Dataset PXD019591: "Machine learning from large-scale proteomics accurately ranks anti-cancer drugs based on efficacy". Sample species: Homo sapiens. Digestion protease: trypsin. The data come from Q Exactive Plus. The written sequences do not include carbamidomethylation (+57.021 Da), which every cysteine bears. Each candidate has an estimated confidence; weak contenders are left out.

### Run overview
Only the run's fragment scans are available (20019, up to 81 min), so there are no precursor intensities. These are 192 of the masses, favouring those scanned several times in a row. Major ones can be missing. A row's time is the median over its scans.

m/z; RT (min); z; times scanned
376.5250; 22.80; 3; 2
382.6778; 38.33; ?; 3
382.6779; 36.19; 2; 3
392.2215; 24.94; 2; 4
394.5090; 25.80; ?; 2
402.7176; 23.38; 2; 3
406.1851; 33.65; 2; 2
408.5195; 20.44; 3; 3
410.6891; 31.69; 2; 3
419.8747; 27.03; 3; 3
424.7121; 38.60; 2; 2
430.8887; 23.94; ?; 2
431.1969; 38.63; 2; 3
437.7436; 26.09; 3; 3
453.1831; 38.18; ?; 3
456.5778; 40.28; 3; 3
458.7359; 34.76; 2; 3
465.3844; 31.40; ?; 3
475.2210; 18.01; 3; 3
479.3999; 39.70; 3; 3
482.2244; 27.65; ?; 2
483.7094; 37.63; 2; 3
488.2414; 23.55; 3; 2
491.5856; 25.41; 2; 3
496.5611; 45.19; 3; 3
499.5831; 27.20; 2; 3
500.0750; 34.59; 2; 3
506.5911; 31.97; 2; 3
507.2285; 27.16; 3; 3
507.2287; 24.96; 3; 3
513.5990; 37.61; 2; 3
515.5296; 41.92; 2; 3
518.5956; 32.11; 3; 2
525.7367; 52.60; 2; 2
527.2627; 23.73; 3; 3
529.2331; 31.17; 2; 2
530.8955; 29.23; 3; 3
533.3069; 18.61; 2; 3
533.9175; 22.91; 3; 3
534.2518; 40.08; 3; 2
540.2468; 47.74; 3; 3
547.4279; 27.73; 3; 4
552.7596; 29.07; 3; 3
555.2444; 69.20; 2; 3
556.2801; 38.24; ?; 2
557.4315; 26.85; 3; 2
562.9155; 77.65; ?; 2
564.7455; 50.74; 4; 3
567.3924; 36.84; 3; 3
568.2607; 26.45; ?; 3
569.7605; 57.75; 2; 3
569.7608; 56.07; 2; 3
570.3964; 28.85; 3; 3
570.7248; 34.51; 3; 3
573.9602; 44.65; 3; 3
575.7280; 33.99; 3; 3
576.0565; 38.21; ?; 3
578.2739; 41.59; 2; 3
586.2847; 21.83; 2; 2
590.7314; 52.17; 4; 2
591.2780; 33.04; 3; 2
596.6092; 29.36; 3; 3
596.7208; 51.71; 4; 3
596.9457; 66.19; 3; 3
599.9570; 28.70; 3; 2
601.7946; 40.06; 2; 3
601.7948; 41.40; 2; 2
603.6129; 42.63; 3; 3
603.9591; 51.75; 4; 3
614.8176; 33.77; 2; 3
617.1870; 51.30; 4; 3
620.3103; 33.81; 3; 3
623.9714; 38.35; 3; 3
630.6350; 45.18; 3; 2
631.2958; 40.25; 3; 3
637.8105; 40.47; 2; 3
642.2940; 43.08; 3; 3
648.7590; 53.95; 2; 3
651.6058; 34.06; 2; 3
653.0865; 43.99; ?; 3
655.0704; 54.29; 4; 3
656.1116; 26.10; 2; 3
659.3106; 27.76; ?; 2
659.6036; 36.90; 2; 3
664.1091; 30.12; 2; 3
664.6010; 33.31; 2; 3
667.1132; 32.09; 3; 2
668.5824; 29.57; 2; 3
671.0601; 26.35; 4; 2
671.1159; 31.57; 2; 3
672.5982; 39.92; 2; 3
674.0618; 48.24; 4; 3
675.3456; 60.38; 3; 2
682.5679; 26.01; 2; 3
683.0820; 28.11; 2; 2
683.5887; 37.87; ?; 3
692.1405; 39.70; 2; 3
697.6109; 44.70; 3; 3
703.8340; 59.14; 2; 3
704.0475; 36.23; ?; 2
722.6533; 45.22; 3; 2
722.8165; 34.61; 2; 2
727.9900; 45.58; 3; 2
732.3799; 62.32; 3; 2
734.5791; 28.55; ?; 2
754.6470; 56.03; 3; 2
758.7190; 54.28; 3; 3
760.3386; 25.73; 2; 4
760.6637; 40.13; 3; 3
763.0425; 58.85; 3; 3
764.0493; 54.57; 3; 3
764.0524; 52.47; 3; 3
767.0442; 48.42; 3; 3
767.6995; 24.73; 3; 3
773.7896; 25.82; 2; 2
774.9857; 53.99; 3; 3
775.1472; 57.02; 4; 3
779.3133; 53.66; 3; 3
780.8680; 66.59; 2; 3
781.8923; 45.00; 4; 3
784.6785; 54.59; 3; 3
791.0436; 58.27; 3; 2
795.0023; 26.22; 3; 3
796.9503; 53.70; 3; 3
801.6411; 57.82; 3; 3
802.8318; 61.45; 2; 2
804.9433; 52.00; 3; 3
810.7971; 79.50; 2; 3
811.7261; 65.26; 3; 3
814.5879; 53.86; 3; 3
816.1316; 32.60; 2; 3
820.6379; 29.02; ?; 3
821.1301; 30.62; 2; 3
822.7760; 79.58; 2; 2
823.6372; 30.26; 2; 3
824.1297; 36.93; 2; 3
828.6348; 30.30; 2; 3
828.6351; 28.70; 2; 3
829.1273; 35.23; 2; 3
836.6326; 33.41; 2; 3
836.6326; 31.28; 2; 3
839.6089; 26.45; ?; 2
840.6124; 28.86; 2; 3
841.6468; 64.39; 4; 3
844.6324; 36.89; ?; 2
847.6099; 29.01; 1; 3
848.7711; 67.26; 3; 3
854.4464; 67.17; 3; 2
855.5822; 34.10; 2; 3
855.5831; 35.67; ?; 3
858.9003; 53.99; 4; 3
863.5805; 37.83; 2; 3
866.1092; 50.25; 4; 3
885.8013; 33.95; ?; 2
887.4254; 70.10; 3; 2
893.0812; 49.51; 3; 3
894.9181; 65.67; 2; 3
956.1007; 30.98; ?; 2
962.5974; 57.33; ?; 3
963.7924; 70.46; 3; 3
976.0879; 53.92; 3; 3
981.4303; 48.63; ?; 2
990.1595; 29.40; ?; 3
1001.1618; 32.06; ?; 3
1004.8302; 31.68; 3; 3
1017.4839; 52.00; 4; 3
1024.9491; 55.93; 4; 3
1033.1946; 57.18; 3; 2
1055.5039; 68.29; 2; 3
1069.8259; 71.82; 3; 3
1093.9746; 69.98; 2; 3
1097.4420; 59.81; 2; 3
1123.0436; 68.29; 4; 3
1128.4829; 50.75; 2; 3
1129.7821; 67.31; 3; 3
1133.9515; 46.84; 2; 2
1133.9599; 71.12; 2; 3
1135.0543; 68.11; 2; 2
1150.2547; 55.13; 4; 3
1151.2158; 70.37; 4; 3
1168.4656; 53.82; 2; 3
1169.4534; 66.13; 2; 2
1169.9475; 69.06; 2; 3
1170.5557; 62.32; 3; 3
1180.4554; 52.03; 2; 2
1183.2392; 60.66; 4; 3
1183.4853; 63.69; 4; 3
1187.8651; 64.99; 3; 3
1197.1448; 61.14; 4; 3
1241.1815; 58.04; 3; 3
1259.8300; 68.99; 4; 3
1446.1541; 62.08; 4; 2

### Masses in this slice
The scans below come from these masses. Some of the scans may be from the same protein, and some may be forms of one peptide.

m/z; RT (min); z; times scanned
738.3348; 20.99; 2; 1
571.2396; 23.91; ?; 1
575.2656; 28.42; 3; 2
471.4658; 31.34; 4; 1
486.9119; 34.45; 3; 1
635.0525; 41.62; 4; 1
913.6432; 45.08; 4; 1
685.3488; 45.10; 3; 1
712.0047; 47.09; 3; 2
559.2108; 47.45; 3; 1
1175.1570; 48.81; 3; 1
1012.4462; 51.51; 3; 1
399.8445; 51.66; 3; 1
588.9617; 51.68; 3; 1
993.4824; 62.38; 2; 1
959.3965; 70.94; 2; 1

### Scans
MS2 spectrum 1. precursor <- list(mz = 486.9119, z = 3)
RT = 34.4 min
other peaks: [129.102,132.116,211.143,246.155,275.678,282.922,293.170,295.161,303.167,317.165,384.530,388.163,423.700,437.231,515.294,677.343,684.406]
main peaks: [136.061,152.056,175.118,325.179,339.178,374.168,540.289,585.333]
Best hit: NRTS[Phospho]VHVPLEAR [75%]; else NRT[Phospho]SVHVPLEAR [25%]
These differ only in where the modification sits.
Ions assigned (first sequence): 175.118 -> y1; 211.143 -> int. PL; 246.155 -> y2; 293.170 -> y5²⁺; 339.178 -> b6-H3PO4²⁺; 388.163 -> b6²⁺; 540.289 -> b5-H3PO4; 585.333 -> y5; 677.343 -> b6-H3PO4; 684.406 -> y6

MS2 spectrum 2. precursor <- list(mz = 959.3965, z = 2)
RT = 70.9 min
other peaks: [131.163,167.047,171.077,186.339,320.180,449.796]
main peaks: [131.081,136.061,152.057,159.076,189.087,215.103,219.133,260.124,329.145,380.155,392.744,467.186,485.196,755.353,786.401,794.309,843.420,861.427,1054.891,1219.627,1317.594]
Best hit: SATS[Phospho]SSPGS[Phospho]PLHSLETSL [50%]; else SATSSS[Phospho]PGS[Phospho]PLHSLETSL [20%]; else SATSS[Phospho]SPGS[Phospho]PLHSLETSL [5%]; else SAT[Phospho]SSSPGS[Phospho]PLHSLETSL [5%]
These differ only in where the modification sits.
Ions assigned (first sequence): 131.081 -> a2; 159.076 -> b2; 219.133 -> y2; 260.124 -> b3; 320.180 -> y3; 329.145 -> b4-H3PO4; 786.401 -> y7; 1219.627 -> y12-H3PO4; 1317.594 -> y12

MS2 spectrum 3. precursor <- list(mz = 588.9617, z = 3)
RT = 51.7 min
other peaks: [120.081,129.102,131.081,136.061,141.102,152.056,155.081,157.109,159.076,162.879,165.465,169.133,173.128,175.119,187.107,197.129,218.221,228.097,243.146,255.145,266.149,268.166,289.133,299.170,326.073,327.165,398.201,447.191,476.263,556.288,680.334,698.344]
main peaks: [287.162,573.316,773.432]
Best hit: SAS[Phospho]VNKEPVSLPGIMR [90%]; else S[Phospho]ASVNKEPVSLPGIMR [10%]
These differ only in where the modification sits.
Ions assigned (first sequence): 131.081 -> a2; 155.081 -> int. PG; 157.109 -> y1-H2O; 159.076 -> b2; 169.133 -> int. PV-CO; 175.119 -> y1; 187.107 -> int. VS; 197.129 -> int. PV; 228.097 -> b3-H3PO4; 243.146 -> int. NK; 268.166 -> int. LPG; 287.162 -> y5²⁺; 289.133 -> y2-NH3; 326.073 -> b3; 327.165 -> b4-H3PO4; 398.201 -> b8-H3PO4²⁺; 447.191 -> b8²⁺; 476.263 -> y4; 556.288 -> y5-NH3; 573.316 -> y5; 698.344 -> b7-H3PO4; 773.432 -> y7

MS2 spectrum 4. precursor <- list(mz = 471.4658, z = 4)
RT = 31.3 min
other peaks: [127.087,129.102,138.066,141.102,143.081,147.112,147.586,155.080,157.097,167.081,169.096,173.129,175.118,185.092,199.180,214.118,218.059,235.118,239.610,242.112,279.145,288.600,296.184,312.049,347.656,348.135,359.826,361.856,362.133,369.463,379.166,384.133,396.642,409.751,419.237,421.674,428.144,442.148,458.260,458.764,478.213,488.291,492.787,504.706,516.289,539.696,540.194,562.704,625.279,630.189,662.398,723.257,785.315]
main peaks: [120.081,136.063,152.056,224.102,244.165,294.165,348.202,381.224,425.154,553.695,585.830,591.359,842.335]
Best hit: RHS[Phospho]DFCGPSPAPLHPK [99%]
Ions assigned: 120.081 -> immonium F; 127.087 -> int. GP-CO; 129.102 -> y1-H2O; 141.102 -> int. PA-CO; 147.112 -> y1; 147.586 -> b2²⁺; 155.080 -> int. GP; 157.097 -> int. PS-CO; 167.081 -> int. PS-H2O; 169.096 -> int. PA; 185.092 -> int. PS; 218.059 -> int. CG; 224.102 -> int. GPS-H2O; 235.118 -> int. HP; 239.610 -> b4-H3PO4²⁺; 242.112 -> int. GPS; 244.165 -> y2; 288.600 -> b4²⁺; 294.165 -> b2; 296.184 -> y5²⁺; 348.202 -> int. PLH; 362.133 -> b5²⁺; 381.224 -> y3; 419.237 -> int. APLH; 421.674 -> b7-H3PO4²⁺; 442.148 -> b6²⁺; 478.213 -> b4-H3PO4; 516.289 -> int. PAPLH; 553.695 -> b9-H2O²⁺; 562.704 -> b9²⁺; 591.359 -> y5; 625.279 -> b5-H3PO4; 662.398 -> y6; 723.257 -> b5; 785.315 -> b6-H3PO4; 842.335 -> b7-H3PO4

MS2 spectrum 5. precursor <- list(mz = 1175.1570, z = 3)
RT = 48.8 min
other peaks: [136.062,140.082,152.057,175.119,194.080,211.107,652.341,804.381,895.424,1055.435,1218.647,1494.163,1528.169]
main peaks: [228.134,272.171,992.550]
Best hit: VQIPVSRPDPEPVS[Phospho]DNEEDS[Phospho]YDEEIHDPR [40%]; else VQIPVSRPDPEPVSDNEEDS[Phospho]Y[Phospho]DEEIHDPR [10%]; else VQIPVSRPDPEPVS[Phospho]DNEEDSY[Phospho]DEEIHDPR [10%]
These differ only in where the modification sits.
Ions assigned (first sequence): 175.119 -> y1; 211.107 -> b2-NH3; 228.134 -> b2; 272.171 -> y2; 652.341 -> int. PVSRPD; 895.424 -> y7; 992.550 -> b9; 1218.647 -> b11

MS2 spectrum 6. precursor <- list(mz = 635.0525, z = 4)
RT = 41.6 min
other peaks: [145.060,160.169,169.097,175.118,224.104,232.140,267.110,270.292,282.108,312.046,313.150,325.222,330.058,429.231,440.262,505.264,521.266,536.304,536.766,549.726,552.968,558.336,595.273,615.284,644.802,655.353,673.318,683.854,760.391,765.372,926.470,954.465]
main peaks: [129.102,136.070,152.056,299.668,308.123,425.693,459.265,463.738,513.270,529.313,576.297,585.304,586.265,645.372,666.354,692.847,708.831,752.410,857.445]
Best hit: unassigned

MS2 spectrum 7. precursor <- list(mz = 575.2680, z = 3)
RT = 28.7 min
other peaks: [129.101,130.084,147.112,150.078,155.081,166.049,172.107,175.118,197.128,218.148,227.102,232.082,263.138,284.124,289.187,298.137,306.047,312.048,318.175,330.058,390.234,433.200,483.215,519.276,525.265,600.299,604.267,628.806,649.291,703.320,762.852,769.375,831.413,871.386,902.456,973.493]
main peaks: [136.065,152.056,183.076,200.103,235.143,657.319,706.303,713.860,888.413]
Best hit: AQLGGPEAAKS[Phospho]DETAAK [99%]
Ions assigned: 129.101 -> y1-H2O; 130.084 -> y1-NH3; 147.112 -> y1; 155.081 -> int. GP; 172.107 -> a2; 183.076 -> b2-NH3; 200.103 -> b2; 218.148 -> y2; 227.102 -> int. PE; 284.124 -> int. GPE; 289.187 -> y3; 298.137 -> int. PEA; 390.234 -> y4; 519.276 -> y5; 600.299 -> y12-H3PO4²⁺; 628.806 -> y13-H3PO4²⁺; 649.291 -> y12²⁺; 657.319 -> y14-H3PO4²⁺; 703.320 -> y7-H3PO4; 706.303 -> y14²⁺; 713.860 -> y15-H3PO4²⁺; 762.852 -> y15²⁺; 831.413 -> y8-H3PO4; 902.456 -> y9-H3PO4; 973.493 -> y10-H3PO4

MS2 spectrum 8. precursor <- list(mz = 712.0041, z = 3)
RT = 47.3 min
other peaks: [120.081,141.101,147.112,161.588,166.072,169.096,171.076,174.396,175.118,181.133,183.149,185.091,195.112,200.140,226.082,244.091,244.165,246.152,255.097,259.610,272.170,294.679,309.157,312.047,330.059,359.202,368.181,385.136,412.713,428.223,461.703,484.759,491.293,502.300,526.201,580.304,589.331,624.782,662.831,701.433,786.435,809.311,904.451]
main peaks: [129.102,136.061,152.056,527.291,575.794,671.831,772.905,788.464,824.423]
Best hit: KAPPPPISPTQLS[Phospho]DVS[Phospho]SPR [85%]; else KAPPPPISPTQLS[Phospho]DVSS[Phospho]PR [15%]
These differ only in where the modification sits.
Ions assigned (first sequence): 175.118 -> y1; 200.140 -> b2; 246.152 -> b5²⁺; 272.170 -> y2; 294.679 -> b6²⁺; 359.202 -> y3; 428.223 -> y4-H3PO4; 461.703 -> y8-H3PO4²⁺; 491.293 -> b5; 502.300 -> int. PPPPI; 526.201 -> y4; 527.291 -> y5-H3PO4; 589.331 -> int. PPPPIS; 624.782 -> y11-H3PO4²⁺; 701.433 -> b7; 788.464 -> b8; 809.311 -> y7-H3PO4

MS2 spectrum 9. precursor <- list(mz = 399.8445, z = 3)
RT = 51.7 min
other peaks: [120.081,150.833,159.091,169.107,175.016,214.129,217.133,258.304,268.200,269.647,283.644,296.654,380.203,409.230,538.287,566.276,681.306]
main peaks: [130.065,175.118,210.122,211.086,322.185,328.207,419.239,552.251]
Best hit: RGPS[Phospho]WDPFR [99%]
Ions assigned: 120.081 -> immonium F; 159.091 -> immonium W; 175.118 -> y1; 210.122 -> y3²⁺; 214.129 -> b2; 283.644 -> b5-H3PO4²⁺; 322.185 -> y2; 380.203 -> b4-H3PO4; 419.239 -> y3; 566.276 -> b5-H3PO4; 681.306 -> b6-H3PO4

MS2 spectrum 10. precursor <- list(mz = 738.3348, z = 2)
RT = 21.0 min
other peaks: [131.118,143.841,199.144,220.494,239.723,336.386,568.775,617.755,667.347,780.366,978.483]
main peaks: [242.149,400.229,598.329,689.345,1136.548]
Best hit: LQSASSHS[Phospho]PTPQR [80%]
Ions assigned: 242.149 -> b2; 400.229 -> y3; 568.775 -> y11-H3PO4²⁺; 598.329 -> y5; 617.755 -> y11²⁺; 667.347 -> y6-H3PO4; 689.345 -> parent-H3PO4²⁺; 780.366 -> b8-H3PO4; 978.483 -> b10-H3PO4; 1136.548 -> y11-H3PO4

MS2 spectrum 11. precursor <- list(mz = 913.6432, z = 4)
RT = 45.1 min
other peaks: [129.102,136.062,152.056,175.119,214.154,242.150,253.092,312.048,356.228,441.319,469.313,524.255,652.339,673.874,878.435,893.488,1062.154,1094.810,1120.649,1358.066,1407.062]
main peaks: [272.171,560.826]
Best hit: KVQIPVSRPDPEPVS[Phospho]DNEEDS[Phospho]YDEEIHDPR [25%]; else KVQIPVSRPDPEPVS[Phospho]DNEEDSY[Phospho]DEEIHDPR [15%]; else KVQIPVSRPDPEPVSDNEEDS[Phospho]Y[Phospho]DEEIHDPR [15%]
These differ only in where the modification sits.
Ions assigned (first sequence): 175.119 -> y1; 214.154 -> int. QI-CO; 242.150 -> int. QI; 253.092 -> int. HD; 272.171 -> y2; 356.228 -> b3; 441.319 -> a4; 469.313 -> b4; 524.255 -> y4; 560.826 -> b10²⁺; 652.339 -> int. PVSRPD; 673.874 -> b12²⁺; 1120.649 -> b10

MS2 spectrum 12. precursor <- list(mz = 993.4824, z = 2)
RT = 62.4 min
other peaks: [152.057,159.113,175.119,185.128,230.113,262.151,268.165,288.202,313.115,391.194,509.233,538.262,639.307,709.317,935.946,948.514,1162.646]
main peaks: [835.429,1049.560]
Best hit: LAT[Phospho]QSNEITIPVTFESR [50%]; else LATQS[Phospho]NEITIPVTFESR [45%]
These differ only in where the modification sits.
Ions assigned (first sequence): 175.119 -> y1; 185.128 -> b2; 262.151 -> y2; 268.165 -> b3-H3PO4; 391.194 -> y3; 538.262 -> y4; 639.307 -> y5; 835.429 -> y7; 948.514 -> y8; 1049.560 -> y9; 1162.646 -> y10

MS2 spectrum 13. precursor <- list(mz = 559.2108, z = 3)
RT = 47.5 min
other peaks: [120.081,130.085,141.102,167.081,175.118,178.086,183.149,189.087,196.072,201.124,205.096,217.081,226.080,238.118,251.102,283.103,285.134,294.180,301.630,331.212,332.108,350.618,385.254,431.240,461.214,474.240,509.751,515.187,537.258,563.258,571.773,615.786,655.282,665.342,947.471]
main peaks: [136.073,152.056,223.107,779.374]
Best hit: YSS[Phospho]SGS[Phospho]PANSFHFK [45%]; else YSSS[Phospho]GS[Phospho]PANSFHFK [40%]; else YS[Phospho]SSGS[Phospho]PANSFHFK [5%]
These differ only in where the modification sits.
Ions assigned (first sequence): 120.081 -> immonium F; 130.085 -> y1-NH3; 136.073 -> immonium Y; 223.107 -> a2; 251.102 -> b2; 285.134 -> int. FH; 294.180 -> y2; 431.240 -> y3; 474.240 -> y8²⁺; 537.258 -> y10-H3PO4²⁺; 665.342 -> y5; 779.374 -> y6; 947.471 -> y8

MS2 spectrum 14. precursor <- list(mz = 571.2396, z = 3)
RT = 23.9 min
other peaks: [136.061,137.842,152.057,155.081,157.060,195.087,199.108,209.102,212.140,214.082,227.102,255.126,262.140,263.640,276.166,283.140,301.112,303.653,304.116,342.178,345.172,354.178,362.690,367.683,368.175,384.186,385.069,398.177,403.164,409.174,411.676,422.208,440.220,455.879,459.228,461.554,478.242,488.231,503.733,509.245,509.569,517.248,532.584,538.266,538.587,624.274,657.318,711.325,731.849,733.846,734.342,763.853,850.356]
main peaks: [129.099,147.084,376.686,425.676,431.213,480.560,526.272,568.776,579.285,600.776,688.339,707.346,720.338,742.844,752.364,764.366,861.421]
Best hit: SSGS[Phospho]LGHRPSQEM[Oxidation]DK [90%]; else SS[Phospho]GSLGHRPSQEM[Oxidation]DK [5%]
These differ only in where the modification sits.
Ions assigned (first sequence): 157.060 -> b2-H2O; 214.082 -> b3-H2O; 262.140 -> y2; 301.112 -> b4-H3PO4; 409.174 -> y3; 425.676 -> y7²⁺; 431.213 -> b9-H3PO4²⁺; 503.733 -> y8²⁺; 538.587 -> parent-H3PO4³⁺; 568.776 -> y10-CH4SO²⁺; 600.776 -> y10²⁺; 657.318 -> y11²⁺; 720.338 -> y13-H3PO4²⁺; 763.853 -> y14-H3PO4²⁺; 764.366 -> b8-H3PO4; 850.356 -> y7; 861.421 -> b9-H3PO4

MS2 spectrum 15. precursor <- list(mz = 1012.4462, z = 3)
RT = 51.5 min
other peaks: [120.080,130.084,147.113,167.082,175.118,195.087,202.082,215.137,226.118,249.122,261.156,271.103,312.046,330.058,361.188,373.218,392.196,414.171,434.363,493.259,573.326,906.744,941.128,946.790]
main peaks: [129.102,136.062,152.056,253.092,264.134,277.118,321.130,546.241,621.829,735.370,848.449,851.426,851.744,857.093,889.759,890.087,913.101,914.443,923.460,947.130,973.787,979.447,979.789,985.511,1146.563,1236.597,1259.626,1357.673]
Best hit: NSS[Phospho]PPPS[Phospho]PNKNNNAVDSGIHLTIEMNK [85%]
Ions assigned: 129.102 -> y1-H2O; 130.084 -> y1-NH3; 147.113 -> y1; 202.082 -> b2; 261.156 -> y2; 271.103 -> b3-H3PO4; 392.196 -> y3; 414.171 -> int. NNNA; 493.259 -> y8²⁺; 621.829 -> y11²⁺; 735.370 -> y6; 848.449 -> y7; 889.759 -> y24³⁺; 979.789 -> parent-H3PO4³⁺; 985.511 -> y8; 1357.673 -> y12

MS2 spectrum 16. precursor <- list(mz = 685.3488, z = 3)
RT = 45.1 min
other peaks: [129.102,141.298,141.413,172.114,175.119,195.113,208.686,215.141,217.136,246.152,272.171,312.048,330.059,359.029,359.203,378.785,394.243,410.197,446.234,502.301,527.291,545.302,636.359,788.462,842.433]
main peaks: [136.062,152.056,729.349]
Relative to scan 8, the neutral mass is about 79.97 Da lighter. Shared peaks include that scan's b5²⁺, b8, y1, y2 and y3. Shifted by that mass: scan 8's y4 to 446.234.
Best hit: KAPPPPISPTQLS[Phospho]DVSSPR [98%]
Ions assigned: 175.119 -> y1; 246.152 -> b5²⁺; 272.171 -> y2; 359.203 -> y3; 394.243 -> b4; 446.234 -> y4; 502.301 -> int. PPPPI; 527.291 -> y5-H2O; 545.302 -> y5; 729.349 -> y7-H3PO4; 788.462 -> b8; 842.433 -> y8-H3PO4

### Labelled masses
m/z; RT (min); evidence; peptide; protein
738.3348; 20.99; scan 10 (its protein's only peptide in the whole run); LQSASSHS[Phospho]PTPQR (uncertain); DNM2, if the peptide is right (rests on one peptide)
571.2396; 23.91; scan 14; SSGS[Phospho]LGHRPSQEM[Oxidation]DK (site uncertain); CEP170
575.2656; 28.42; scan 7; AQLGGPEAAKS[Phospho]DETAAK; HSPB1
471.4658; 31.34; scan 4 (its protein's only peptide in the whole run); RHS[Phospho]DFCGPSPAPLHPK; MARK4 (rests on one peptide)
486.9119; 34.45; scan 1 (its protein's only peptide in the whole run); NRTS[Phospho]VHVPLEAR (site uncertain); FRS2 (rests on one peptide)
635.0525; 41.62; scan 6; no label; -
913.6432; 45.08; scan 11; KVQIPVSRPDPEPVS[Phospho]DNEEDS[Phospho]YDEEIHDPR (only a guess); TJP1, if the peptide is right
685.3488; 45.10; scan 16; KAPPPPISPTQLS[Phospho]DVSSPR; RAI14
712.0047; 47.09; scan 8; KAPPPPISPTQLS[Phospho]DVS[Phospho]SPR (site uncertain); RAI14
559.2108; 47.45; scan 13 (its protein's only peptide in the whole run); YSS[Phospho]SGS[Phospho]PANSFHFK (site uncertain); EEF2K (rests on one peptide)
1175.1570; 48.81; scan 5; VQIPVSRPDPEPVS[Phospho]DNEEDS[Phospho]YDEEIHDPR (only a guess); TJP1, if the peptide is right
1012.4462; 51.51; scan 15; NSS[Phospho]PPPS[Phospho]PNKNNNAVDSGIHLTIEMNK; ATP2B1
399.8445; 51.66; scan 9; RGPS[Phospho]WDPFR; HSPB1
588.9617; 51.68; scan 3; SAS[Phospho]VNKEPVSLPGIMR (site uncertain); LMO7
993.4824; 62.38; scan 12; LAT[Phospho]QSNEITIPVTFESR (site uncertain); HSPB1
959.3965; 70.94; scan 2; SATS[Phospho]SSPGS[Phospho]PLHSLETSL (site uncertain); ATP2B1 (or a close relative)

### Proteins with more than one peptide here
- Scans 2 and 15: 2 peptides of Plasma membrane calcium-transporting ATPase 1 (ATP2B1, P20020). These scans cover residues 1176-1220 of its 1220 residues. 1 of the peptides could also come from a close relative.
- Scans 7, 9 and 12: 3 peptides of Heat shock protein beta-1 (HSPB1, P04792). These scans cover residues 12-20 and 172-205 of its 205 residues.